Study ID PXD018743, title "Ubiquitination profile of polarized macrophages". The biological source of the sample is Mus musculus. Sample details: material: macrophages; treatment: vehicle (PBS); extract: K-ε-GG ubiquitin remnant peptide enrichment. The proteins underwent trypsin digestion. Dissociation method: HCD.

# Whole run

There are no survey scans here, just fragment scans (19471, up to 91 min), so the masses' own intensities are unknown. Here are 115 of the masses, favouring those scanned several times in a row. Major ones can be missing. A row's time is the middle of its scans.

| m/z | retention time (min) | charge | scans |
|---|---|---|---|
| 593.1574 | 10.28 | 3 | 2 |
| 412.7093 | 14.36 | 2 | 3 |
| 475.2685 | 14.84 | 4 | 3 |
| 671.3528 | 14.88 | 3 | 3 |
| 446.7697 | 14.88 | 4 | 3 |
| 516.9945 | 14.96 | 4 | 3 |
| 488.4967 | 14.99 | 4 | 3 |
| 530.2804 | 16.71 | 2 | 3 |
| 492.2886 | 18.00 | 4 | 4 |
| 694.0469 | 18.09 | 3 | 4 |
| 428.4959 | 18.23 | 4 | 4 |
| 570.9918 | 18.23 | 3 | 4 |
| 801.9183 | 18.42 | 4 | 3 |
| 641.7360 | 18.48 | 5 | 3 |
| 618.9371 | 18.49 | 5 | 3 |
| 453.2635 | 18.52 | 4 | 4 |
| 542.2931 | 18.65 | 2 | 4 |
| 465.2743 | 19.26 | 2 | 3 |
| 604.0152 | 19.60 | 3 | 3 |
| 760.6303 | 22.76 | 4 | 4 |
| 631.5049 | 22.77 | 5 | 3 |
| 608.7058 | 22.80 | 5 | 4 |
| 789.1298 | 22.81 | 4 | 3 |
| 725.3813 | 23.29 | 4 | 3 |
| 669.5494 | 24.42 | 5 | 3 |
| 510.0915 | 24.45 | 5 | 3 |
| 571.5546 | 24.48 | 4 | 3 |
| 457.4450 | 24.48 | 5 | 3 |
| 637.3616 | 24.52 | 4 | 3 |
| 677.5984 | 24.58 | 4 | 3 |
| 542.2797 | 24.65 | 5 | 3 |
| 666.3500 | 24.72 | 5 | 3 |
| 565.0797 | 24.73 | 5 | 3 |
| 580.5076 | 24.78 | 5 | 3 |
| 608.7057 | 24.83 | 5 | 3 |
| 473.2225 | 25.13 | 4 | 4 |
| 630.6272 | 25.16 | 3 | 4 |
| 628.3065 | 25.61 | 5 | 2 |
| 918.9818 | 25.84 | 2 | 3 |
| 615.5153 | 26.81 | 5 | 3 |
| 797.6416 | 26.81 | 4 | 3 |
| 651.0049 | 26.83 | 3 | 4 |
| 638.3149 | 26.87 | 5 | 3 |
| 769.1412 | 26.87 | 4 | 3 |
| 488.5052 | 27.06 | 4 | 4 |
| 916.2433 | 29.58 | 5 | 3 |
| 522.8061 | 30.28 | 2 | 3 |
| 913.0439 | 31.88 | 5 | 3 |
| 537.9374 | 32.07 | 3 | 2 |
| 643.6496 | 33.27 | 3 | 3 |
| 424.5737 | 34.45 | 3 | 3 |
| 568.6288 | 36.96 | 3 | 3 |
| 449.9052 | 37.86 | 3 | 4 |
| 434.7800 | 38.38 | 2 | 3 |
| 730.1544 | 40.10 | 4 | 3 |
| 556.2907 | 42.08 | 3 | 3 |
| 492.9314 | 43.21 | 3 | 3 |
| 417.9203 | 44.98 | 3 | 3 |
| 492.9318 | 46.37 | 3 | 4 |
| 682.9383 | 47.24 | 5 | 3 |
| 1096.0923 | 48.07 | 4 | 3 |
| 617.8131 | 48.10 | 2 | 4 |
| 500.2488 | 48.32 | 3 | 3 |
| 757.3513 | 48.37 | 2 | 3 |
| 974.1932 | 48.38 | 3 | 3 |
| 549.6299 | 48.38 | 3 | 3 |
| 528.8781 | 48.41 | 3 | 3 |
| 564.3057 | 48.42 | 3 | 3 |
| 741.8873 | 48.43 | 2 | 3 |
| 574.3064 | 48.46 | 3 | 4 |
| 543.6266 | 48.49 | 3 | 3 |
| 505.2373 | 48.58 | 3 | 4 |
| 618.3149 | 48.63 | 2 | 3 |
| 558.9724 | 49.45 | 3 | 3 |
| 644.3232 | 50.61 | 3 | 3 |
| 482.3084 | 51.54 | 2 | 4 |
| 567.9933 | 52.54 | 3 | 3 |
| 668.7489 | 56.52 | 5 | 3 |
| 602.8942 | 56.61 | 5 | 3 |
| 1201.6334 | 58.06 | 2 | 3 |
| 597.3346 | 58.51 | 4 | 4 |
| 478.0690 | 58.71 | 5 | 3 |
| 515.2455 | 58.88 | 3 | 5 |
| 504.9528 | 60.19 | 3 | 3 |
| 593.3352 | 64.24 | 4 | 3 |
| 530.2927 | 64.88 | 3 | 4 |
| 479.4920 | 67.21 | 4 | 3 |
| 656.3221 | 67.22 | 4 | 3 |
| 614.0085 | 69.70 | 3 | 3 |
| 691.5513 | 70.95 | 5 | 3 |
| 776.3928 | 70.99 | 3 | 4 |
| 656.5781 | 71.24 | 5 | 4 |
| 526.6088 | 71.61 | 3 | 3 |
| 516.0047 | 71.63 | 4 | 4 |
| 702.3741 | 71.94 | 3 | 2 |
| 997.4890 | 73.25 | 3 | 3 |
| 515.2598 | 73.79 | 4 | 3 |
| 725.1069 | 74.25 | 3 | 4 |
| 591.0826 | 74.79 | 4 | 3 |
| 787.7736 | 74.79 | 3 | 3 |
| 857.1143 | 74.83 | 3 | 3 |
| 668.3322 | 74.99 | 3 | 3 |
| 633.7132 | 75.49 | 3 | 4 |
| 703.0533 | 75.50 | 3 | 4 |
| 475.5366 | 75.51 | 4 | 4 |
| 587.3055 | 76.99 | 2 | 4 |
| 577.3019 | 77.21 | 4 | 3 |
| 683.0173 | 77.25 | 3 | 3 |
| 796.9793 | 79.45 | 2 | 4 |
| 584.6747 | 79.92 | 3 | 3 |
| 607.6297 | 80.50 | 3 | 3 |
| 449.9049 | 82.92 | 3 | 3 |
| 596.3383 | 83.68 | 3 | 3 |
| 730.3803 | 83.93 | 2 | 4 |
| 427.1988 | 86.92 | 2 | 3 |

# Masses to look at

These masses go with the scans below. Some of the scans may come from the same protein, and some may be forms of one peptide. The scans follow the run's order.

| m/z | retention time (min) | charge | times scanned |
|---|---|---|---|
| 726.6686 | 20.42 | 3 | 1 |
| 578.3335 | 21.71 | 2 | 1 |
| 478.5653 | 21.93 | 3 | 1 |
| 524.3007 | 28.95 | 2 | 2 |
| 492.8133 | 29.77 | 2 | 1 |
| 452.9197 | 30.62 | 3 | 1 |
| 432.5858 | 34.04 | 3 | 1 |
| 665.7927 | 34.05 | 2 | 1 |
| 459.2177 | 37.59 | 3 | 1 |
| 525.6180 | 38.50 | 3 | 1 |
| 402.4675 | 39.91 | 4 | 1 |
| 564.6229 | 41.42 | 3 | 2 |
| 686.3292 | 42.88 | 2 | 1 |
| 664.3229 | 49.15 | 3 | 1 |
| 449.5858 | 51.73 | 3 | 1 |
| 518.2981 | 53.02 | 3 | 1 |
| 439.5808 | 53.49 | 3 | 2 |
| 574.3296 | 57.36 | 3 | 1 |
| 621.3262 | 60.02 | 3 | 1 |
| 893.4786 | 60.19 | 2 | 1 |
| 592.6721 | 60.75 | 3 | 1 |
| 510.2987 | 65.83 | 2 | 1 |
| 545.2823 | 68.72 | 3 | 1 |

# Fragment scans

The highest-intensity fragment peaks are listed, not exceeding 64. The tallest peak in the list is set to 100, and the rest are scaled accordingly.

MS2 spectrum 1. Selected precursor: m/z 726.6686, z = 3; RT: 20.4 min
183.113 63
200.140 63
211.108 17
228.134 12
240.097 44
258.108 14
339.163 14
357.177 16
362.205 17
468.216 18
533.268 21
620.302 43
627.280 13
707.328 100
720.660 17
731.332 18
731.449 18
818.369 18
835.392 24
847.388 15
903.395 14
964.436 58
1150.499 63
Sequence: QVEQVDSK[GG]GEEQSSGNSQK, secure
Protein: ATP-dependent DNA helicase Q1 (Recql, Q9Z129)
Assigned peaks:
183.113 63 unassigned
200.140 63 a2
211.108 17 b2-NH3
228.134 12 b2
240.097 44 int(EQ-H2O)
258.108 14 int(EQ)
339.163 14 b3-H2O
357.177 16 b3
362.205 17 y3
468.216 18 unassigned
533.268 21 y5
620.302 43 y6
627.280 13 unassigned
707.328 100 y7
720.660 17 p-H2O³⁺
731.332 18 y13-H2O²⁺
731.449 18 unassigned
818.369 18 y8-NH3
835.392 24 y8
847.388 15 y15²⁺
903.395 14 unassigned
964.436 58 y9
1150.499 63 y11

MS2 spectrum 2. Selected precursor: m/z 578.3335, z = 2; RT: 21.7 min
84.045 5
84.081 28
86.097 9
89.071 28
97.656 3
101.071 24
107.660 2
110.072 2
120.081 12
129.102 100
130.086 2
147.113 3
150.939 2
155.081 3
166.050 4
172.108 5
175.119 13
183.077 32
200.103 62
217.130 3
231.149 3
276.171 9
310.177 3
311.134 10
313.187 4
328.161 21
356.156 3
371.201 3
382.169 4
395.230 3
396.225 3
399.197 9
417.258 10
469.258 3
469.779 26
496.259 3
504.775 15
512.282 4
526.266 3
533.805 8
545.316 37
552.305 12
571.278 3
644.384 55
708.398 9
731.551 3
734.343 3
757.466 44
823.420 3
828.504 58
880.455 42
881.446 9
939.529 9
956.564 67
Sequence: AQQALVQK[GG]R, secure
Protein: ATP synthase peripheral stalk subunit b, mitochondrial (Atp5pb, Q9CQQ7)
Assigned peaks:
84.045 5 imm Q-NH3
84.081 28 unassigned
86.097 9 imm L/I
89.071 28 unassigned
97.656 3 unassigned
101.071 24 imm Q
107.660 2 unassigned
110.072 2 unassigned
120.081 12 unassigned
129.102 100 unassigned
130.086 2 unassigned
147.113 3 unassigned
150.939 2 unassigned
155.081 3 unassigned
166.050 4 unassigned
172.108 5 a2
175.119 13 y1
183.077 32 b2-NH3
200.103 62 b2
217.130 3 unassigned
231.149 3 unassigned
276.171 9 unassigned
310.177 3 unassigned
311.134 10 b3-NH3
313.187 4 int(QAL)
328.161 21 b3
356.156 3 unassigned
371.201 3 a4
382.169 4 b4-NH3
395.230 3 unassigned
396.225 3 unassigned
399.197 9 b4
417.258 10 y2
469.258 3 unassigned
469.779 26 unassigned
496.259 3 unassigned
504.775 15 unassigned
512.282 4 b5
526.266 3 unassigned
533.805 8 unassigned
545.316 37 y3
552.305 12 unassigned
571.278 3 unassigned
644.384 55 y4
708.398 9 unassigned
731.551 3 unassigned
734.343 3 unassigned
757.466 44 y5
823.420 3 unassigned
828.504 58 y6
880.455 42 unassigned
881.446 9 unassigned
939.529 9 y7-NH3
956.564 67 y7

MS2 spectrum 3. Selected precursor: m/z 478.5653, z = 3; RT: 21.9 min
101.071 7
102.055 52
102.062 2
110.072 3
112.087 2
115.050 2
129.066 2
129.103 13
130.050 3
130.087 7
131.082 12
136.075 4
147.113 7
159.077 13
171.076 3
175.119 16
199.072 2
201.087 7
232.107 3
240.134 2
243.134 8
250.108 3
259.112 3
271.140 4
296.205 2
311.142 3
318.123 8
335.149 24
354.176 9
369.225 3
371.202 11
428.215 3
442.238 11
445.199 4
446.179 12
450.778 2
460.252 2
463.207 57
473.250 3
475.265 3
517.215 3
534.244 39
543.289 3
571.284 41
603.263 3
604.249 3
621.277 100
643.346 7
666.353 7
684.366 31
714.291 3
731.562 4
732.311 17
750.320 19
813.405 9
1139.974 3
Sequence: K[GG]QAELESAQC[Carbamidomethyl]R, secure
Protein: E3 ubiquitin-protein ligase RFWD3 (Rfwd3, Q8CIK8)
Assigned peaks:
101.071 7 imm Q
102.055 52 imm E
102.062 2 unassigned
110.072 3 unassigned
112.087 2 imm R-NH3
115.050 2 unassigned
129.066 2 unassigned
129.103 13 unassigned
130.050 3 unassigned
130.087 7 unassigned
131.082 12 int(SA-CO)
136.075 4 unassigned
147.113 7 unassigned
159.077 13 int(SA)
171.076 3 unassigned
175.119 16 y1
199.072 2 unassigned
201.087 7 int(AE)
232.107 3 y3²⁺
240.134 2 unassigned
243.134 8 int(EL)
250.108 3 unassigned
259.112 3 y4-NH3²⁺
271.140 4 unassigned
296.205 2 unassigned
311.142 3 y5²⁺
318.123 8 y2-NH3
335.149 24 y2
354.176 9 b2-NH3
369.225 3 unassigned
371.202 11 b2
428.215 3 unassigned
442.238 11 b3
445.199 4 y3-H2O
446.179 12 y3-NH3
450.778 2 unassigned
460.252 2 unassigned
463.207 57 y3
473.250 3 unassigned
475.265 3 unassigned
517.215 3 y4-NH3
534.244 39 y4
543.289 3 a4
571.284 41 b4
603.263 3 y5-H2O
604.249 3 y5-NH3
621.277 100 y5
643.346 7 unassigned
666.353 7 b5-H2O
684.366 31 b5
714.291 3 unassigned
731.562 4 unassigned
732.311 17 y6-H2O
750.320 19 y6
813.405 9 b6
1139.974 3 unassigned

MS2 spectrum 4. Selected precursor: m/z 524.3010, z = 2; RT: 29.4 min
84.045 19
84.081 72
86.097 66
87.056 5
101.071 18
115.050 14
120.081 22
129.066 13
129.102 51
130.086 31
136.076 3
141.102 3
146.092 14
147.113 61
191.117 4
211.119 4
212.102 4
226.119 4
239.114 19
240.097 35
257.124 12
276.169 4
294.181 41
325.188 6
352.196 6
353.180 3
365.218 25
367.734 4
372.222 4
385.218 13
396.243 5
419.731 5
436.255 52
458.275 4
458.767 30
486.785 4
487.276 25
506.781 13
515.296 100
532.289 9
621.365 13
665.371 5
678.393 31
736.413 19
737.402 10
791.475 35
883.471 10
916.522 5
Sequence: QQIK[GG]AAFK, secure
Protein: Annexin A7 (Anxa7, Q07076)
Assigned peaks:
84.045 19 imm Q-NH3
84.081 72 imm K-NH3
86.097 66 imm L/I
87.056 5 unassigned
101.071 18 a1
115.050 14 unassigned
120.081 22 imm F
129.066 13 unassigned
129.102 51 y1-H2O
130.086 31 y1-NH3
136.076 3 unassigned
141.102 3 unassigned
146.092 14 unassigned
147.113 61 y1
191.117 4 unassigned
211.119 4 unassigned
212.102 4 unassigned
226.119 4 unassigned
239.114 19 b2-H2O
240.097 35 b2-NH3
257.124 12 b2
276.169 4 y2-H2O
294.181 41 y2
325.188 6 unassigned
352.196 6 b3-H2O
353.180 3 b3-NH3
365.218 25 y3
367.734 4 unassigned
372.222 4 unassigned
385.218 13 int(K[GG]AA)
396.243 5 y6²⁺
419.731 5 unassigned
436.255 52 y4
458.275 4 unassigned
458.767 30 unassigned
486.785 4 unassigned
487.276 25 unassigned
506.781 13 unassigned
515.296 100 p-H2O²⁺
532.289 9 int(K[GG]AAF)
621.365 13 unassigned
665.371 5 b5-H2O
678.393 31 y5
736.413 19 b6-H2O
737.402 10 unassigned
791.475 35 y6
883.471 10 b7-H2O
916.522 5 unassigned

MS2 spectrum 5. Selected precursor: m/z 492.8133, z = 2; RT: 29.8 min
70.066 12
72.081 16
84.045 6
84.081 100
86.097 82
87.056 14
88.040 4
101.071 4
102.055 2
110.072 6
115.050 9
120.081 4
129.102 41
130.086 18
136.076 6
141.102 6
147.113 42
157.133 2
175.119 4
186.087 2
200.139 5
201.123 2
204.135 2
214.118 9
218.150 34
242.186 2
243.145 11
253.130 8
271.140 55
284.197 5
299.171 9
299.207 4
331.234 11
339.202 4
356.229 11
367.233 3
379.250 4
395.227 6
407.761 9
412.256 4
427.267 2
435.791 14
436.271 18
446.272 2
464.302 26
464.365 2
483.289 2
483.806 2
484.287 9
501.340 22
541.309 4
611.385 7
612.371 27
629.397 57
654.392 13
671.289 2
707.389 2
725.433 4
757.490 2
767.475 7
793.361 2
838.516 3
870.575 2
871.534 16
Sequence: LK[GG]QGLLAK, secure
Protein: Protein strawberry notch homolog 2 (Sbno2, Q7TNB8)
Assigned peaks:
70.066 12 unassigned
72.081 16 unassigned
84.045 6 imm Q-NH3
84.081 100 imm K-NH3
86.097 82 imm L/I
87.056 14 unassigned
88.040 4 unassigned
101.071 4 imm Q
102.055 2 unassigned
110.072 6 unassigned
115.050 9 unassigned
120.081 4 unassigned
129.102 41 y1-H2O
130.086 18 y1-NH3
136.076 6 unassigned
141.102 6 unassigned
147.113 42 y1
157.133 2 unassigned
175.119 4 unassigned
186.087 2 int(QG)
200.139 5 y2-H2O
201.123 2 y2-NH3
204.135 2 unassigned
214.118 9 unassigned
218.150 34 y2
242.186 2 unassigned
243.145 11 unassigned
253.130 8 unassigned
271.140 55 unassigned
284.197 5 int(GLL)
299.171 9 int(QGL)
299.207 4 unassigned
331.234 11 y3
339.202 4 b2-NH3
356.229 11 b2
367.233 3 unassigned
379.250 4 unassigned
395.227 6 unassigned
407.761 9 unassigned
412.256 4 int(QGLL)
427.267 2 unassigned
435.791 14 unassigned
436.271 18 y7²⁺
446.272 2 unassigned
464.302 26 unassigned
464.365 2 unassigned
483.289 2 unassigned
483.806 2 p-H2O²⁺
484.287 9 b3
501.340 22 y5
541.309 4 b4
611.385 7 unassigned
612.371 27 y6-NH3
629.397 57 y6
654.392 13 b5
671.289 2 unassigned
707.389 2 unassigned
725.433 4 unassigned
757.490 2 unassigned
767.475 7 b6
793.361 2 unassigned
838.516 3 b7
870.575 2 unassigned
871.534 16 y7

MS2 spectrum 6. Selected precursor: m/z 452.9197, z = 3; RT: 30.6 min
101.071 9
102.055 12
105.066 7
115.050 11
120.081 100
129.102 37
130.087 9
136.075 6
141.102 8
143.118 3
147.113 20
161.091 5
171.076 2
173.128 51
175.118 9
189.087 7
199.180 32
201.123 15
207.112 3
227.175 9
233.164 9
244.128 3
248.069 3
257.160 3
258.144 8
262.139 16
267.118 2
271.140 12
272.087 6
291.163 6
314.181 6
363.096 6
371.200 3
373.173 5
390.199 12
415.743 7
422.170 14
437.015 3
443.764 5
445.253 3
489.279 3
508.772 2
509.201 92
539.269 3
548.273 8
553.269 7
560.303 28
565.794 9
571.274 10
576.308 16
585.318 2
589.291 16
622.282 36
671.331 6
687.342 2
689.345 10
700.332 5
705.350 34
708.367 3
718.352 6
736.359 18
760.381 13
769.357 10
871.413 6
Sequence: ILK[GG]QAEGLNEK, secure
Protein: ATP-dependent DNA helicase Q1 (Recql, Q9Z129)
Assigned peaks:
101.071 9 imm Q
102.055 12 imm E
105.066 7 unassigned
115.050 11 unassigned
120.081 100 unassigned
129.102 37 y1-H2O
130.087 9 y1-NH3
136.075 6 unassigned
141.102 8 unassigned
143.118 3 unassigned
147.113 20 y1
161.091 5 unassigned
171.076 2 unassigned
173.128 51 unassigned
175.118 9 unassigned
189.087 7 unassigned
199.180 32 a2
201.123 15 unassigned
207.112 3 unassigned
227.175 9 b2
233.164 9 unassigned
244.128 3 unassigned
248.069 3 unassigned
257.160 3 unassigned
258.144 8 y2-H2O
262.139 16 unassigned
267.118 2 unassigned
271.140 12 unassigned
272.087 6 unassigned
291.163 6 unassigned
314.181 6 unassigned
363.096 6 unassigned
371.200 3 unassigned
373.173 5 y3-NH3
390.199 12 y3
415.743 7 unassigned
422.170 14 unassigned
437.015 3 unassigned
443.764 5 unassigned
445.253 3 unassigned
489.279 3 unassigned
508.772 2 unassigned
509.201 92 unassigned
539.269 3 unassigned
548.273 8 unassigned
553.269 7 unassigned
560.303 28 y5
565.794 9 y9²⁺
571.274 10 unassigned
576.308 16 unassigned
585.318 2 unassigned
589.291 16 unassigned
622.282 36 unassigned
671.331 6 y6-H2O
687.342 2 unassigned
689.345 10 y6
700.332 5 unassigned
705.350 34 unassigned
708.367 3 unassigned
718.352 6 unassigned
736.359 18 unassigned
760.381 13 y7
769.357 10 unassigned
871.413 6 y8-NH3

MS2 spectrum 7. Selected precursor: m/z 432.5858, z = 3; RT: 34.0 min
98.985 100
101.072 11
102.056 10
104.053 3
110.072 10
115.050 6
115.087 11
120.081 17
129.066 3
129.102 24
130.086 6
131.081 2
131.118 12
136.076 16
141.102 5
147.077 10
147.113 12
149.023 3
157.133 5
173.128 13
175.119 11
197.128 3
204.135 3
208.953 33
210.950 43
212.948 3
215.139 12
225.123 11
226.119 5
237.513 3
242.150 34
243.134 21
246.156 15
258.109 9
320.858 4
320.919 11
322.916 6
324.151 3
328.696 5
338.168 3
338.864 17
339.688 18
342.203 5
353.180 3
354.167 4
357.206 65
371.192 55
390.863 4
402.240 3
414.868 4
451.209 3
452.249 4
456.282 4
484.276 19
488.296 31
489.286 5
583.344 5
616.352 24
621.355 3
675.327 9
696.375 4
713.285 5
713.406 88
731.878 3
Sequence: IQELVPQK[GG]AR, secure
Protein: E3 ubiquitin-protein ligase RFWD3 (Rfwd3, Q8CIK8)
Assigned peaks:
98.985 100 unassigned
101.072 11 imm Q
102.056 10 imm E
104.053 3 unassigned
110.072 10 unassigned
115.050 6 unassigned
115.087 11 unassigned
120.081 17 unassigned
129.066 3 unassigned
129.102 24 unassigned
130.086 6 unassigned
131.081 2 unassigned
131.118 12 unassigned
136.076 16 unassigned
141.102 5 unassigned
147.077 10 unassigned
147.113 12 unassigned
149.023 3 unassigned
157.133 5 unassigned
173.128 13 unassigned
175.119 11 y1
197.128 3 int(VP)
204.135 3 unassigned
208.953 33 unassigned
210.950 43 unassigned
212.948 3 unassigned
215.139 12 int(EL-CO)
225.123 11 b2-NH3
226.119 5 int(PQ)
237.513 3 unassigned
242.150 34 b2
243.134 21 int(EL)
246.156 15 y2
258.109 9 int(QE)
320.858 4 unassigned
320.919 11 unassigned
322.916 6 unassigned
324.151 3 unassigned
328.696 5 unassigned
338.168 3 unassigned
338.864 17 unassigned
339.688 18 unassigned
342.203 5 int(ELV)
353.180 3 b3-H2O
354.167 4 b3-NH3
357.206 65 y5²⁺
371.192 55 b3
390.863 4 unassigned
402.240 3 unassigned
414.868 4 unassigned
451.209 3 unassigned
452.249 4 unassigned
456.282 4 a4
484.276 19 b4
488.296 31 y3
489.286 5 unassigned
583.344 5 b5
616.352 24 y4
621.355 3 unassigned
675.327 9 unassigned
696.375 4 y5-NH3
713.285 5 unassigned
713.406 88 y5
731.878 3 unassigned

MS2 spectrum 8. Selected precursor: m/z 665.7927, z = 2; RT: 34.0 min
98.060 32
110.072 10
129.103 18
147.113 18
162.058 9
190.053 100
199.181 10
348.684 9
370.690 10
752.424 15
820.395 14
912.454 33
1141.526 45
Sequence: no confident match

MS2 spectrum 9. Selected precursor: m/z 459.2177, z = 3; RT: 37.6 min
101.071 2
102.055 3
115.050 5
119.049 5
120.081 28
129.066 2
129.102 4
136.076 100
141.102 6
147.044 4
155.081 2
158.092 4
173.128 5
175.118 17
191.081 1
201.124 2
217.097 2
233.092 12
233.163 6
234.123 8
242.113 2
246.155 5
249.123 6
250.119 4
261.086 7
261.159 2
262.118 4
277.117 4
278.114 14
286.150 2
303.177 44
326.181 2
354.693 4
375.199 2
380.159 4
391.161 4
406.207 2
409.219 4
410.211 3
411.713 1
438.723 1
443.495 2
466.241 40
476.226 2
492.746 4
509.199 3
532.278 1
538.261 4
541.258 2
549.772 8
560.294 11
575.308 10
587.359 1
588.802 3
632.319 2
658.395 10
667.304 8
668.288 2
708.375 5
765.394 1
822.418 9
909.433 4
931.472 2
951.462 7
Sequence: YNFENK[GG]YGAR, secure
Protein: Protein strawberry notch homolog 2 (Sbno2, Q7TNB8)
Assigned peaks:
101.071 2 int(GA-CO)
102.055 3 imm E
115.050 5 unassigned
119.049 5 unassigned
120.081 28 imm F
129.066 2 int(GA)
129.102 4 unassigned
136.076 100 imm Y
141.102 6 unassigned
147.044 4 unassigned
155.081 2 unassigned
158.092 4 y1-NH3
173.128 5 unassigned
175.118 17 y1
191.081 1 unassigned
201.124 2 unassigned
217.097 2 unassigned
233.092 12 unassigned
233.163 6 unassigned
234.123 8 int(NF-CO)
242.113 2 unassigned
246.155 5 y2
249.123 6 int(FE-CO)
250.119 4 a2
261.086 7 b2-NH3
261.159 2 unassigned
262.118 4 int(NF)
277.117 4 int(FE)
278.114 14 b2
286.150 2 y3-NH3
303.177 44 y3
326.181 2 unassigned
354.693 4 y5²⁺
375.199 2 unassigned
380.159 4 unassigned
391.161 4 int(NFE)
406.207 2 int(K[GG]Y)
409.219 4 unassigned
410.211 3 unassigned
411.713 1 y6²⁺
438.723 1 unassigned
443.495 2 unassigned
466.241 40 y4
476.226 2 unassigned
492.746 4 unassigned
509.199 3 unassigned
532.278 1 unassigned
538.261 4 unassigned
541.258 2 y8-NH3²⁺
549.772 8 y8²⁺
560.294 11 unassigned
575.308 10 unassigned
587.359 1 unassigned
588.802 3 unassigned
632.319 2 unassigned
658.395 10 unassigned
667.304 8 unassigned
668.288 2 unassigned
708.375 5 y5
765.394 1 unassigned
822.418 9 y6
909.433 4 unassigned
931.472 2 unassigned
951.462 7 y7

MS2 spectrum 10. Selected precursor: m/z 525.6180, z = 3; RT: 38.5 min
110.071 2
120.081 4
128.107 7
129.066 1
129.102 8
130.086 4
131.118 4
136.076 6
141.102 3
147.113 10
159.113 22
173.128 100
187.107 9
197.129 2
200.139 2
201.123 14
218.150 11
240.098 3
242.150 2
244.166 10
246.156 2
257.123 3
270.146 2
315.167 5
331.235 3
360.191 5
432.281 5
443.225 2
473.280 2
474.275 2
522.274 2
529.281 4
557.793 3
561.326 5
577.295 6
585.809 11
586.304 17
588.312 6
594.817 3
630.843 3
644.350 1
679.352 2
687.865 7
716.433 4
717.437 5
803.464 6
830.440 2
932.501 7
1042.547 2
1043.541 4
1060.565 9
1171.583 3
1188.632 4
Sequence: SISVQQEK[GG]ETIAK, secure
Protein: ATP synthase peripheral stalk subunit b, mitochondrial (Atp5pb, Q9CQQ7)
Assigned peaks:
110.071 2 unassigned
120.081 4 unassigned
128.107 7 unassigned
129.066 1 unassigned
129.102 8 y1-H2O
130.086 4 y1-NH3
131.118 4 unassigned
136.076 6 unassigned
141.102 3 unassigned
147.113 10 y1
159.113 22 int(SV-CO)
173.128 100 a2
187.107 9 int(SV)
197.129 2 unassigned
200.139 2 y2-H2O
201.123 14 b2
218.150 11 y2
240.098 3 unassigned
242.150 2 unassigned
244.166 10 unassigned
246.156 2 unassigned
257.123 3 int(QQ)
270.146 2 b3-H2O
315.167 5 int(SVQ)
331.235 3 y3
360.191 5 unassigned
432.281 5 y4
443.225 2 int(SVQQ)
473.280 2 unassigned
474.275 2 unassigned
522.274 2 y8-NH3²⁺
529.281 4 unassigned
557.793 3 unassigned
561.326 5 y5
577.295 6 unassigned
585.809 11 y9-H2O²⁺
586.304 17 y9-NH3²⁺
588.312 6 unassigned
594.817 3 y9²⁺
630.843 3 unassigned
644.350 1 y10²⁺
679.352 2 b11²⁺
687.865 7 y11²⁺
716.433 4 unassigned
717.437 5 unassigned
803.464 6 y6
830.440 2 unassigned
932.501 7 y7
1042.547 2 y8-H2O
1043.541 4 y8-NH3
1060.565 9 y8
1171.583 3 y9-NH3
1188.632 4 y9

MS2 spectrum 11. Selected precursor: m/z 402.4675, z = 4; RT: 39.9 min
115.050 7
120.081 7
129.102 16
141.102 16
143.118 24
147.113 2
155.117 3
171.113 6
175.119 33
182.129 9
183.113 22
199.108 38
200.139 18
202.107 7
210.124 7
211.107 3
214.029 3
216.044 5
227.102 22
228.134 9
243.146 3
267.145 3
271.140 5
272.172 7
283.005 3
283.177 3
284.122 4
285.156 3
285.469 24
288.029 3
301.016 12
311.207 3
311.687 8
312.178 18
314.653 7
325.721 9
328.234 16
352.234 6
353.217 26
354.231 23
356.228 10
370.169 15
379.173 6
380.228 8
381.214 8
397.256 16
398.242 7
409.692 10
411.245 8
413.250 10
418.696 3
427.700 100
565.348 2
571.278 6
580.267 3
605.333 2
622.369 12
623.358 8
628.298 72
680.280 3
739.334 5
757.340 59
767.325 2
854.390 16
Sequence: QVGIK[GG]IPEGC[Carbamidomethyl]VHR, secure
Protein: Protein strawberry notch homolog 2 (Sbno2, Q7TNB8)
Assigned peaks:
115.050 7 unassigned
120.081 7 unassigned
129.102 16 unassigned
141.102 16 unassigned
143.118 24 int(GI-CO)
147.113 2 unassigned
155.117 3 unassigned
171.113 6 int(GI)
175.119 33 y1
182.129 9 unassigned
183.113 22 unassigned
199.108 38 int(PE-CO)
200.139 18 a2
202.107 7 unassigned
210.124 7 b2-H2O
211.107 3 b2-NH3
214.029 3 unassigned
216.044 5 unassigned
227.102 22 int(PE)
228.134 9 b2
243.146 3 unassigned
267.145 3 b3-H2O
271.140 5 unassigned
272.172 7 unassigned
283.005 3 unassigned
283.177 3 unassigned
284.122 4 int(PEG)
285.156 3 b3
285.469 24 y7³⁺
288.029 3 unassigned
301.016 12 unassigned
311.207 3 unassigned
311.687 8 b5-H2O²⁺
312.178 18 y2
314.653 7 y5²⁺
325.721 9 unassigned
328.234 16 int(IK[GG]-CO)
352.234 6 unassigned
353.217 26 unassigned
354.231 23 unassigned
356.228 10 int(IK[GG])
370.169 15 y6-H2O²⁺
379.173 6 y6²⁺
380.228 8 b4-H2O
381.214 8 b4-NH3
397.256 16 unassigned
398.242 7 b4
409.692 10 unassigned
411.245 8 y3
413.250 10 int(GIK[GG])
418.696 3 y7-H2O²⁺
427.700 100 y7²⁺
565.348 2 unassigned
571.278 6 y4
580.267 3 unassigned
605.333 2 unassigned
622.369 12 b5-H2O
623.358 8 unassigned
628.298 72 y5
680.280 3 int(PEGC[Carbamidomethyl]VH)
739.334 5 y6-H2O
757.340 59 y6
767.325 2 unassigned
854.390 16 y7

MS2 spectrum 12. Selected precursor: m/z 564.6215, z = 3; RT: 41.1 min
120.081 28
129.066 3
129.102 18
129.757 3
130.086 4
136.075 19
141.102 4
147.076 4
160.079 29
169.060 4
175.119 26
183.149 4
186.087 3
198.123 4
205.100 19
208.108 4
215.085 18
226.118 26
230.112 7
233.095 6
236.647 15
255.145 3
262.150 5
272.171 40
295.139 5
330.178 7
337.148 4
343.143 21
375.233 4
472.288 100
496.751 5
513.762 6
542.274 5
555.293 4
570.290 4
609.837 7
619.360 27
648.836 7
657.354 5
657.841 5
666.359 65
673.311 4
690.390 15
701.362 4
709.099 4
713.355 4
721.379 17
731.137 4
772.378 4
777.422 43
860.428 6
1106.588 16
Sequence: MTQPQSK[GG]SAFPLSR, secure
Protein: NF-kappa-B inhibitor-interacting Ras-like protein 2 (Nkiras2, Q9CR56)
Assigned peaks:
120.081 28 imm F
129.066 3 unassigned
129.102 18 unassigned
129.757 3 unassigned
130.086 4 unassigned
136.075 19 unassigned
141.102 4 unassigned
147.076 4 unassigned
160.079 29 unassigned
169.060 4 unassigned
175.119 26 y1
183.149 4 unassigned
186.087 3 unassigned
198.123 4 int(QP-CO)
205.100 19 a2
208.108 4 unassigned
215.085 18 b2-H2O
226.118 26 int(QP)
230.112 7 int(TQ)
233.095 6 b2
236.647 15 y4²⁺
255.145 3 unassigned
262.150 5 y2
272.171 40 unassigned
295.139 5 unassigned
330.178 7 int(SK[GG])
337.148 4 unassigned
343.143 21 b3-H2O
375.233 4 y3
472.288 100 y4
496.751 5 unassigned
513.762 6 unassigned
542.274 5 unassigned
555.293 4 unassigned
570.290 4 unassigned
609.837 7 unassigned
619.360 27 y5
648.836 7 unassigned
657.354 5 y11-H2O²⁺
657.841 5 y11-NH3²⁺
666.359 65 y11²⁺
673.311 4 unassigned
690.390 15 y6
701.362 4 unassigned
709.099 4 unassigned
713.355 4 int(PQSK[GG]SA)
721.379 17 y12-H2O²⁺
731.137 4 unassigned
772.378 4 unassigned
777.422 43 y7
860.428 6 unassigned
1106.588 16 y9

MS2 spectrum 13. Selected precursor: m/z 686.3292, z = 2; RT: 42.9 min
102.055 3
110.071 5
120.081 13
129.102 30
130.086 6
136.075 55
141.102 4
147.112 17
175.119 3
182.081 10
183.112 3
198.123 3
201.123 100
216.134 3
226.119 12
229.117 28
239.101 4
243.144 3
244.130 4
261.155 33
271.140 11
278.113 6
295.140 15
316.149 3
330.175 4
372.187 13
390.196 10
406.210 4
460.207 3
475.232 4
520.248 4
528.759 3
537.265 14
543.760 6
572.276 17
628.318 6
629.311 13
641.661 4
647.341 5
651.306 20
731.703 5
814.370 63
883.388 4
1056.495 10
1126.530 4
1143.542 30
Sequence: DLSK[GG]YNFENK, secure
Protein: Protein strawberry notch homolog 2 (Sbno2, Q7TNB8)
Assigned peaks:
102.055 3 imm E
110.071 5 unassigned
120.081 13 imm F
129.102 30 y1-H2O
130.086 6 y1-NH3
136.075 55 imm Y
141.102 4 unassigned
147.112 17 y1
175.119 3 unassigned
182.081 10 unassigned
183.112 3 unassigned
198.123 3 unassigned
201.123 100 a2
216.134 3 unassigned
226.119 12 unassigned
229.117 28 b2
239.101 4 unassigned
243.144 3 y2-H2O
244.130 4 y2-NH3
261.155 33 y2
271.140 11 unassigned
278.113 6 int(YN)
295.140 15 unassigned
316.149 3 b3
330.175 4 int(SK[GG])
372.187 13 y3-H2O
390.196 10 y3
406.210 4 int(K[GG]Y)
460.207 3 unassigned
475.232 4 unassigned
520.248 4 int(K[GG]YN)
528.759 3 y7²⁺
537.265 14 y4
543.760 6 unassigned
572.276 17 y8²⁺
628.318 6 unassigned
629.311 13 unassigned
641.661 4 unassigned
647.341 5 unassigned
651.306 20 y5
731.703 5 unassigned
814.370 63 y6
883.388 4 unassigned
1056.495 10 y7
1126.530 4 unassigned
1143.542 30 y8

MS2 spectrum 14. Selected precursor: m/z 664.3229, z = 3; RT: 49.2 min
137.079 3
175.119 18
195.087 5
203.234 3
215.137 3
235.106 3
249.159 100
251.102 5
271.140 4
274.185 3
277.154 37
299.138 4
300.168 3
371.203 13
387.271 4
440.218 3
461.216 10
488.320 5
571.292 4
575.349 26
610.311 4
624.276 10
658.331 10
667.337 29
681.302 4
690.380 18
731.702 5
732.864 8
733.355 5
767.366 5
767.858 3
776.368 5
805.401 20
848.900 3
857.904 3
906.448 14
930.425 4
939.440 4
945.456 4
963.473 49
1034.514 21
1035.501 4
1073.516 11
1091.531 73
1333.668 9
Sequence: LYYSMK[GG]GAGTDDSTLVR, secure
Protein: Annexin A7 (Anxa7, Q07076)
Assigned peaks:
137.079 3 unassigned
175.119 18 y1
195.087 5 unassigned
203.234 3 unassigned
215.137 3 int(TL)
235.106 3 unassigned
249.159 100 a2
251.102 5 int(YS)
271.140 4 unassigned
274.185 3 y2
277.154 37 b2
299.138 4 unassigned
300.168 3 int(K[GG]G)
371.203 13 int(K[GG]GA)
387.271 4 y3
440.218 3 b3
461.216 10 int(SMK[GG])
488.320 5 y4
571.292 4 unassigned
575.349 26 y5
610.311 4 unassigned
624.276 10 int(YSMK[GG])
658.331 10 unassigned
667.337 29 y12²⁺
681.302 4 unassigned
690.380 18 y6
731.702 5 unassigned
732.864 8 y13²⁺
733.355 5 unassigned
767.366 5 y14-H2O²⁺
767.858 3 y14-NH3²⁺
776.368 5 y14²⁺
805.401 20 y7
848.900 3 y15-H2O²⁺
857.904 3 y15²⁺
906.448 14 y8
930.425 4 y16-H2O²⁺
939.440 4 y16²⁺
945.456 4 y9-H2O
963.473 49 y9
1034.514 21 y10
1035.501 4 unassigned
1073.516 11 y11-H2O
1091.531 73 y11
1333.668 9 y12

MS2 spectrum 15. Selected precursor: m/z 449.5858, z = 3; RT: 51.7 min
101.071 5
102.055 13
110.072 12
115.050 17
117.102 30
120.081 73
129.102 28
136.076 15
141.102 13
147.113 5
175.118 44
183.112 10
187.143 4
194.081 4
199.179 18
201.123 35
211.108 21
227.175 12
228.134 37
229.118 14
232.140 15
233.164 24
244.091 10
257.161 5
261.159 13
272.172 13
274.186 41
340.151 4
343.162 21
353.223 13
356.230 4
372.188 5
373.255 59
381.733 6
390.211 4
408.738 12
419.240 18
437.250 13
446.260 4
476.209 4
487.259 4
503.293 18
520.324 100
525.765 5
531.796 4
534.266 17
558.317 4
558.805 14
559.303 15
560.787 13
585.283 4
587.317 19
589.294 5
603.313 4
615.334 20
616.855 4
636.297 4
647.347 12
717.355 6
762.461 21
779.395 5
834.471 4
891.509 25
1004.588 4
Sequence: VQDLEK[GG]FVVR, secure
Protein: E3 ubiquitin-protein ligase RFWD3 (Rfwd3, Q8CIK8)
Assigned peaks:
101.071 5 imm Q
102.055 13 imm E
110.072 12 unassigned
115.050 17 unassigned
117.102 30 unassigned
120.081 73 imm F
129.102 28 unassigned
136.076 15 unassigned
141.102 13 unassigned
147.113 5 unassigned
175.118 44 y1
183.112 10 unassigned
187.143 4 unassigned
194.081 4 unassigned
199.179 18 unassigned
201.123 35 int(DL-CO)
211.108 21 b2-NH3
227.175 12 unassigned
228.134 37 b2
229.118 14 int(DL)
232.140 15 unassigned
233.164 24 unassigned
244.091 10 int(QD)
257.161 5 y2-NH3
261.159 13 unassigned
272.172 13 unassigned
274.186 41 y2
340.151 4 unassigned
343.162 21 b3
353.223 13 unassigned
356.230 4 y3-NH3
372.188 5 int(EK[GG])
373.255 59 y3
381.733 6 y5²⁺
390.211 4 int(K[GG]F)
408.738 12 unassigned
419.240 18 unassigned
437.250 13 y6-H2O²⁺
446.260 4 y6²⁺
476.209 4 unassigned
487.259 4 unassigned
503.293 18 y4-NH3
520.324 100 y4
525.765 5 unassigned
531.796 4 unassigned
534.266 17 unassigned
558.317 4 unassigned
558.805 14 unassigned
559.303 15 unassigned
560.787 13 unassigned
585.283 4 b5
587.317 19 unassigned
589.294 5 unassigned
603.313 4 unassigned
615.334 20 y9-H2O²⁺
616.855 4 unassigned
636.297 4 unassigned
647.347 12 unassigned
717.355 6 unassigned
762.461 21 y5
779.395 5 unassigned
834.471 4 unassigned
891.509 25 y6
1004.588 4 y7

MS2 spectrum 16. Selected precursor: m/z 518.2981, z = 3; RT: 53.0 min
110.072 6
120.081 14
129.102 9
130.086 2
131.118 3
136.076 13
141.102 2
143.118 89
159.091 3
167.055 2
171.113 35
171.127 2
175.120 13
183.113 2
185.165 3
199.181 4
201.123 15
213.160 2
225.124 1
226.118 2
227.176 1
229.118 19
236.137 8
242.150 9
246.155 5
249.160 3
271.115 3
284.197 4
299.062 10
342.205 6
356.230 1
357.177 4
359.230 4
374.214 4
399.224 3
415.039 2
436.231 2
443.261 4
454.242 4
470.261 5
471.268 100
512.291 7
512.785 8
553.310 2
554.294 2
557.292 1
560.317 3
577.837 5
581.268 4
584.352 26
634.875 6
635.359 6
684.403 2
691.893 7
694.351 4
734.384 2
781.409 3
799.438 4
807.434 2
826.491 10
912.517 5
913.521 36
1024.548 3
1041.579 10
Sequence: AVLDLQSK[GG]LPQAR, secure
Protein: Protein strawberry notch homolog 2 (Sbno2, Q7TNB8)
Assigned peaks:
110.072 6 unassigned
120.081 14 unassigned
129.102 9 unassigned
130.086 2 unassigned
131.118 3 unassigned
136.076 13 unassigned
141.102 2 unassigned
143.118 89 a2
159.091 3 unassigned
167.055 2 unassigned
171.113 35 b2
171.127 2 unassigned
175.120 13 y1
183.113 2 unassigned
185.165 3 int(VL-CO)
199.181 4 unassigned
201.123 15 int(LD-CO)
213.160 2 int(VL)
225.124 1 unassigned
226.118 2 int(PQ)
227.176 1 unassigned
229.118 19 int(LD)
236.137 8 y4²⁺
242.150 9 int(LQ)
246.155 5 y2
249.160 3 unassigned
271.115 3 unassigned
284.197 4 b3
299.062 10 unassigned
342.205 6 int(LDL)
356.230 1 int(K[GG]L)
357.177 4 int(DLQ)
359.230 4 unassigned
374.214 4 y3
399.224 3 b4
415.039 2 unassigned
436.231 2 unassigned
443.261 4 int(SK[GG]L)
454.242 4 y4-NH3
470.261 5 int(LDLQ)
471.268 100 y4
512.291 7 p-H2O³⁺
512.785 8 y8-NH3²⁺
553.310 2 unassigned
554.294 2 unassigned
557.292 1 unassigned
560.317 3 unassigned
577.837 5 y9²⁺
581.268 4 unassigned
584.352 26 y5
634.875 6 unassigned
635.359 6 unassigned
684.403 2 unassigned
691.893 7 y11²⁺
694.351 4 unassigned
734.384 2 unassigned
781.409 3 unassigned
799.438 4 unassigned
807.434 2 unassigned
826.491 10 y6
912.517 5 unassigned
913.521 36 y7
1024.548 3 y8-NH3
1041.579 10 y8

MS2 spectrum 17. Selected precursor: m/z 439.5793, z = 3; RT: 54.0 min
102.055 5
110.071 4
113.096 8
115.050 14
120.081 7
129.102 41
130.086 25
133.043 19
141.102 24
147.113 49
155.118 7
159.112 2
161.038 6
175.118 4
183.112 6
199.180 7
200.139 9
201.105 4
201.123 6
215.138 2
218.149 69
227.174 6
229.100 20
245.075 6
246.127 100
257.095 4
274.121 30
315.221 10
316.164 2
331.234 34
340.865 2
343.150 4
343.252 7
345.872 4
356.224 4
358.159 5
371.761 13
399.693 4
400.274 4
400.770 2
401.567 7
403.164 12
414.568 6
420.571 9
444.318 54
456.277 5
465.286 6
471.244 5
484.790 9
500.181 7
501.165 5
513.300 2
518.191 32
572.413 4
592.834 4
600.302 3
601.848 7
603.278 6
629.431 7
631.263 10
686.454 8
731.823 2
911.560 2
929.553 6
Sequence: C[Carbamidomethyl]IEDLK[GG]LLAK, secure
Protein: ATP synthase peripheral stalk subunit b, mitochondrial (Atp5pb, Q9CQQ7)
Assigned peaks:
102.055 5 imm E
110.071 4 unassigned
113.096 8 unassigned
115.050 14 unassigned
120.081 7 unassigned
129.102 41 y1-H2O
130.086 25 y1-NH3
133.043 19 a1
141.102 24 unassigned
147.113 49 y1
155.118 7 unassigned
159.112 2 unassigned
161.038 6 unassigned
175.118 4 unassigned
183.112 6 unassigned
199.180 7 int(LL-CO)
200.139 9 y2-H2O
201.105 4 unassigned
201.123 6 y2-NH3
215.138 2 unassigned
218.149 69 y2
227.174 6 int(LL)
229.100 20 unassigned
245.075 6 int(ED)
246.127 100 a2
257.095 4 unassigned
274.121 30 b2
315.221 10 unassigned
316.164 2 unassigned
331.234 34 y3
340.865 2 unassigned
343.150 4 unassigned
343.252 7 unassigned
345.872 4 unassigned
356.224 4 unassigned
358.159 5 int(IED)
371.761 13 unassigned
399.693 4 unassigned
400.274 4 y6²⁺
400.770 2 unassigned
401.567 7 unassigned
403.164 12 b3
414.568 6 unassigned
420.571 9 unassigned
444.318 54 y4
456.277 5 unassigned
465.286 6 unassigned
471.244 5 int(IEDL)
484.790 9 unassigned
500.181 7 b4-H2O
501.165 5 unassigned
513.300 2 y8-H2O²⁺
518.191 32 b4
572.413 4 unassigned
592.834 4 unassigned
600.302 3 unassigned
601.848 7 unassigned
603.278 6 unassigned
629.431 7 unassigned
631.263 10 unassigned
686.454 8 y5
731.823 2 unassigned
911.560 2 unassigned
929.553 6 unassigned

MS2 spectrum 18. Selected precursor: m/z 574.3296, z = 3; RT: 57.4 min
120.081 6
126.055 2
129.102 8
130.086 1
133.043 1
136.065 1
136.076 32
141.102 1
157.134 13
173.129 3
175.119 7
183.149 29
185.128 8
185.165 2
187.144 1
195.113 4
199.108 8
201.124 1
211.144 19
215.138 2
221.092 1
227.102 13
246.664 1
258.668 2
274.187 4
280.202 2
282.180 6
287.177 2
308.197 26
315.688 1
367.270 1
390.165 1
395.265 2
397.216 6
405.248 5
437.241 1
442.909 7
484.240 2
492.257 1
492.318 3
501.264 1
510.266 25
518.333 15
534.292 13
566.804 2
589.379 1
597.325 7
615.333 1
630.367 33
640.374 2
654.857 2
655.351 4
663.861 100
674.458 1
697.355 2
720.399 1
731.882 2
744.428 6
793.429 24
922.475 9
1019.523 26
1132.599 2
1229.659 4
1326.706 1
Sequence: LAPLPPLPEYGGK[GG]VR, secure
Protein: ATP synthase peripheral stalk subunit b, mitochondrial (Atp5pb, Q9CQQ7)
Assigned peaks:
120.081 6 unassigned
126.055 2 unassigned
129.102 8 unassigned
130.086 1 unassigned
133.043 1 unassigned
136.065 1 unassigned
136.076 32 imm Y
141.102 1 unassigned
157.134 13 a2
173.129 3 unassigned
175.119 7 y1
183.149 29 int(PL-CO)
185.128 8 b2
185.165 2 unassigned
187.144 1 unassigned
195.113 4 int(PP)
199.108 8 int(PE-CO)
201.124 1 unassigned
211.144 19 int(PL)
215.138 2 unassigned
221.092 1 int(YG)
227.102 13 int(PE)
246.664 1 unassigned
258.668 2 y3²⁺
274.187 4 y2
280.202 2 unassigned
282.180 6 b3
287.177 2 y4²⁺
308.197 26 int(PLP)
315.688 1 y5²⁺
367.270 1 a4
390.165 1 int(PEY)
395.265 2 b4
397.216 6 y6²⁺
405.248 5 int(PLPP)
437.241 1 int(PLPE)
442.909 7 unassigned
484.240 2 unassigned
492.257 1 unassigned
492.318 3 b5
501.264 1 y8-H2O²⁺
510.266 25 y8²⁺
518.333 15 int(PLPPL)
534.292 13 int(PPLPE)
566.804 2 y9²⁺
589.379 1 unassigned
597.325 7 unassigned
615.333 1 y10²⁺
630.367 33 y5
640.374 2 unassigned
654.857 2 y11-H2O²⁺
655.351 4 y11-NH3²⁺
663.861 100 y11²⁺
674.458 1 unassigned
697.355 2 int(PPLPEY)
720.399 1 y12²⁺
731.882 2 unassigned
744.428 6 unassigned
793.429 24 y6
922.475 9 y7
1019.523 26 y8
1132.599 2 y9
1229.659 4 y10
1326.706 1 y11

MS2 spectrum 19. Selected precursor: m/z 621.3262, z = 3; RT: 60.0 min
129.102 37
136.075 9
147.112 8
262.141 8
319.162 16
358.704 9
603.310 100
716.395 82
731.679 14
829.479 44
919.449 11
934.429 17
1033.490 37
Sequence: AAFGK[GG]ESEVLIGNLGDK, probable
Protein: Exocyst complex component 4 (Exoc4, O35382)
Assigned peaks:
129.102 37 y1-H2O
136.075 9 unassigned
147.112 8 y1
262.141 8 y2
319.162 16 y3
358.704 9 y7²⁺
603.310 100 y6
716.395 82 y7
731.679 14 unassigned
829.479 44 y8
919.449 11 unassigned
934.429 17 b8
1033.490 37 b9

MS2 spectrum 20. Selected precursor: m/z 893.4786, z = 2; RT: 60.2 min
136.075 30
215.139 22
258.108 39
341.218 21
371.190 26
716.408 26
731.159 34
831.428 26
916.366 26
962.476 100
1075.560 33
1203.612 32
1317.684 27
Sequence: VLQELQLMDAEVK[GG]R, probable
Protein: Protein strawberry notch homolog 2 (Sbno2, Q7TNB8)
Assigned peaks:
136.075 30 unassigned
215.139 22 unassigned
258.108 39 int(QE)
341.218 21 b3
371.190 26 int(LQE)
716.408 26 y5
731.159 34 unassigned
831.428 26 y6
916.366 26 unassigned
962.476 100 y7
1075.560 33 y8
1203.612 32 y9
1317.684 27 unassigned

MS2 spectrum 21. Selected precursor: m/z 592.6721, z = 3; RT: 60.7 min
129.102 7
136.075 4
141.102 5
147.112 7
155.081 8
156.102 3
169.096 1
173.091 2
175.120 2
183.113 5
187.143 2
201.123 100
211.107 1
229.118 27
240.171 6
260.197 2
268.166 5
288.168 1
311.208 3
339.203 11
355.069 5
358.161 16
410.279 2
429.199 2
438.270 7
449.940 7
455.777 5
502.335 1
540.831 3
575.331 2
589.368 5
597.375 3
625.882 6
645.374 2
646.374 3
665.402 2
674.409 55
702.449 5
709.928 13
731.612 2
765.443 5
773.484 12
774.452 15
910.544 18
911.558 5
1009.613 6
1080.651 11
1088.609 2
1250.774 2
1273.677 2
Sequence: DIEAPGIAVHALSK[GG]IK, secure
Protein: Protein strawberry notch homolog 2 (Sbno2, Q7TNB8)
Assigned peaks:
129.102 7 y1-H2O
136.075 4 unassigned
141.102 5 int(AP-CO)
147.112 7 y1
155.081 8 int(PG)
156.102 3 unassigned
169.096 1 int(AP)
173.091 2 unassigned
175.120 2 unassigned
183.113 5 unassigned
187.143 2 unassigned
201.123 100 a2
211.107 1 b2-H2O
229.118 27 b2
240.171 6 unassigned
260.197 2 y2
268.166 5 int(PGI)
288.168 1 unassigned
311.208 3 unassigned
339.203 11 int(APGI)
355.069 5 unassigned
358.161 16 b3
410.279 2 unassigned
429.199 2 b4
438.270 7 int(PGIAV)
449.940 7 unassigned
455.777 5 y7²⁺
502.335 1 y3
540.831 3 y9²⁺
575.331 2 int(PGIAVH)
589.368 5 y4
597.375 3 y10²⁺
625.882 6 y11²⁺
645.374 2 unassigned
646.374 3 unassigned
665.402 2 y12-H2O²⁺
674.409 55 y12²⁺
702.449 5 y5
709.928 13 y13²⁺
731.612 2 unassigned
765.443 5 y14-H2O²⁺
773.484 12 y6
774.452 15 y14²⁺
910.544 18 y7
911.558 5 unassigned
1009.613 6 y8
1080.651 11 y9
1088.609 2 unassigned
1250.774 2 unassigned
1273.677 2 unassigned

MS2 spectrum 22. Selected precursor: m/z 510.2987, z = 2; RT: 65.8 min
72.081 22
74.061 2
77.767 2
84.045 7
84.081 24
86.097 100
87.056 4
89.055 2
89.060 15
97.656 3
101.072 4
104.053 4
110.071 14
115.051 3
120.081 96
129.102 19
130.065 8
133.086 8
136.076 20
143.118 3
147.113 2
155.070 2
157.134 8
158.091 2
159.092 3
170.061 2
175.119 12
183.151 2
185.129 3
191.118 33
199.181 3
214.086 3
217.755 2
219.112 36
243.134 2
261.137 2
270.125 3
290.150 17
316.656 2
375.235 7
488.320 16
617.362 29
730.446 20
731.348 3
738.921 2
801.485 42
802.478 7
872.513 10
Sequence: FAALEISLR, secure
Protein: Rho GTPase-activating protein 25 (Arhgap25, Q8BYW1)
Assigned peaks:
72.081 22 unassigned
74.061 2 unassigned
77.767 2 unassigned
84.045 7 imm E-H2O
84.081 24 unassigned
86.097 100 imm L/I
87.056 4 unassigned
89.055 2 unassigned
89.060 15 unassigned
97.656 3 unassigned
101.072 4 unassigned
104.053 4 unassigned
110.071 14 unassigned
115.051 3 unassigned
120.081 96 imm F
129.102 19 unassigned
130.065 8 unassigned
133.086 8 unassigned
136.076 20 unassigned
143.118 3 unassigned
147.113 2 unassigned
155.070 2 unassigned
157.134 8 int(AL-CO)
158.091 2 y1-NH3
159.092 3 unassigned
170.061 2 unassigned
175.119 12 y1
183.151 2 unassigned
185.129 3 int(AL)
191.118 33 a2
199.181 3 unassigned
214.086 3 unassigned
217.755 2 unassigned
219.112 36 b2
243.134 2 int(LE)
261.137 2 unassigned
270.125 3 unassigned
290.150 17 b3
316.656 2 unassigned
375.235 7 y3
488.320 16 y4
617.362 29 y5
730.446 20 y6
731.348 3 unassigned
738.921 2 unassigned
801.485 42 y7
802.478 7 unassigned
872.513 10 y8

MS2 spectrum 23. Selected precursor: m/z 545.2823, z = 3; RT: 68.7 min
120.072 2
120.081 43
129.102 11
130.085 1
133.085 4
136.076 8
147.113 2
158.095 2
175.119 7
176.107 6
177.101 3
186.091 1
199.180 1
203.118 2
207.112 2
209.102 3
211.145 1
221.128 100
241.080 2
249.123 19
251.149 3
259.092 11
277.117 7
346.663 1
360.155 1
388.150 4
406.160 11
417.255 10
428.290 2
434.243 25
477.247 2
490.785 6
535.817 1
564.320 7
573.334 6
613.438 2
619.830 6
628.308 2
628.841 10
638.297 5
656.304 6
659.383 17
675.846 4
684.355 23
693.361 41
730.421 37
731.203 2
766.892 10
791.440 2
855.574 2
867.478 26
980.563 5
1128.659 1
Sequence: TFEEFLHAIEK[GG]R, secure
Protein: Protein strawberry notch homolog 2 (Sbno2, Q7TNB8)
Assigned peaks:
120.072 2 unassigned
120.081 43 imm F
129.102 11 unassigned
130.085 1 unassigned
133.085 4 unassigned
136.076 8 unassigned
147.113 2 unassigned
158.095 2 unassigned
175.119 7 y1
176.107 6 unassigned
177.101 3 unassigned
186.091 1 unassigned
199.180 1 unassigned
203.118 2 unassigned
207.112 2 unassigned
209.102 3 int(HA)
211.145 1 unassigned
221.128 100 a2
241.080 2 int(EE-H2O)
249.123 19 b2
251.149 3 int(LH)
259.092 11 int(EE)
277.117 7 int(FE)
346.663 1 unassigned
360.155 1 b3-H2O
388.150 4 int(FEE-H2O)
406.160 11 int(FEE)
417.255 10 y2
428.290 2 unassigned
434.243 25 y6²⁺
477.247 2 unassigned
490.785 6 y7²⁺
535.817 1 unassigned
564.320 7 y8²⁺
573.334 6 unassigned
613.438 2 unassigned
619.830 6 y9-H2O²⁺
628.308 2 unassigned
628.841 10 y9²⁺
638.297 5 unassigned
656.304 6 unassigned
659.383 17 y4
675.846 4 unassigned
684.355 23 y10-H2O²⁺
693.361 41 y10²⁺
730.421 37 y5
731.203 2 unassigned
766.892 10 y11²⁺
791.440 2 unassigned
855.574 2 unassigned
867.478 26 y6
980.563 5 y7
1128.659 1 unassigned

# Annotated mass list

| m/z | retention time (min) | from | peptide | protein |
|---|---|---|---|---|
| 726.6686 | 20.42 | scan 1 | QVEQVDSK[GG]GEEQSSGNSQK | Recql |
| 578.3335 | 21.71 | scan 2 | AQQALVQK[GG]R | Atp5pb |
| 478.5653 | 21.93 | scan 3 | K[GG]QAELESAQC[Carbamidomethyl]R | Rfwd3 |
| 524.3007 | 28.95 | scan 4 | QQIK[GG]AAFK | Anxa7 |
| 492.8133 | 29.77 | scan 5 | LK[GG]QGLLAK | Sbno2 |
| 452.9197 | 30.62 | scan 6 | ILK[GG]QAEGLNEK | Recql |
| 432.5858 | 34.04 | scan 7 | IQELVPQK[GG]AR | Rfwd3 |
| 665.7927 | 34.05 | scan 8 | unlabelled | - |
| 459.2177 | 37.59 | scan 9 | YNFENK[GG]YGAR | Sbno2 |
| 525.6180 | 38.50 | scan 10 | SISVQQEK[GG]ETIAK | Atp5pb |
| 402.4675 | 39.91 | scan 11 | QVGIK[GG]IPEGC[Carbamidomethyl]VHR | Sbno2 |
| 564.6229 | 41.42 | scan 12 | MTQPQSK[GG]SAFPLSR | Nkiras2 |
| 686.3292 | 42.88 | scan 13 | DLSK[GG]YNFENK | Sbno2 |
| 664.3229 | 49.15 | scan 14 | LYYSMK[GG]GAGTDDSTLVR | Anxa7 |
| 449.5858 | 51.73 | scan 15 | VQDLEK[GG]FVVR | Rfwd3 |
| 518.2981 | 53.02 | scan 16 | AVLDLQSK[GG]LPQAR | Sbno2 |
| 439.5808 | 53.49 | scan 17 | C[Carbamidomethyl]IEDLK[GG]LLAK | Atp5pb |
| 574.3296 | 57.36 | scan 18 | LAPLPPLPEYGGK[GG]VR | Atp5pb |
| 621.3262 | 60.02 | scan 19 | AAFGK[GG]ESEVLIGNLGDK | Exoc4 |
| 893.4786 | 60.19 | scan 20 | VLQELQLMDAEVK[GG]R | Sbno2 |
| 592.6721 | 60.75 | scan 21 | DIEAPGIAVHALSK[GG]IK | Sbno2 |
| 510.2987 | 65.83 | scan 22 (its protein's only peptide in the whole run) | FAALEISLR | Arhgap25 (rests on one peptide) |
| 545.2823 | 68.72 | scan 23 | TFEEFLHAIEK[GG]R | Sbno2 |

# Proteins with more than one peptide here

- Scans 1 and 6: 2 peptides of ATP-dependent DNA helicase Q1 (Recql, Q9Z129). These scans cover residues 499-509 and 607-625 of its 648 residues.
- Scans 2, 10, 17 and 18: 4 peptides of ATP synthase peripheral stalk subunit b, mitochondrial (Atp5pb, Q9CQQ7). These scans cover residues 41-55, 155-163 and 226-248 of its 256 residues.
- Scans 3, 7 and 15: 3 peptides of E3 ubiquitin-protein ligase RFWD3 (Rfwd3, Q8CIK8). These scans cover residues 371-381, 398-407 and 576-585 of its 774 residues.
- Scans 4 and 14: 2 peptides of Annexin A7 (Anxa7, Q07076). These scans cover residues 196-203 and 400-416 of its 463 residues.
- Scans 5, 9, 11, 13, 16, 20, 21 and 23: 8 peptides of Protein strawberry notch homolog 2 (Sbno2, Q7TNB8). These scans cover residues 317-332, 398-410, 442-453, 708-715, 885-898 and 1199-1225 of its 1349 residues.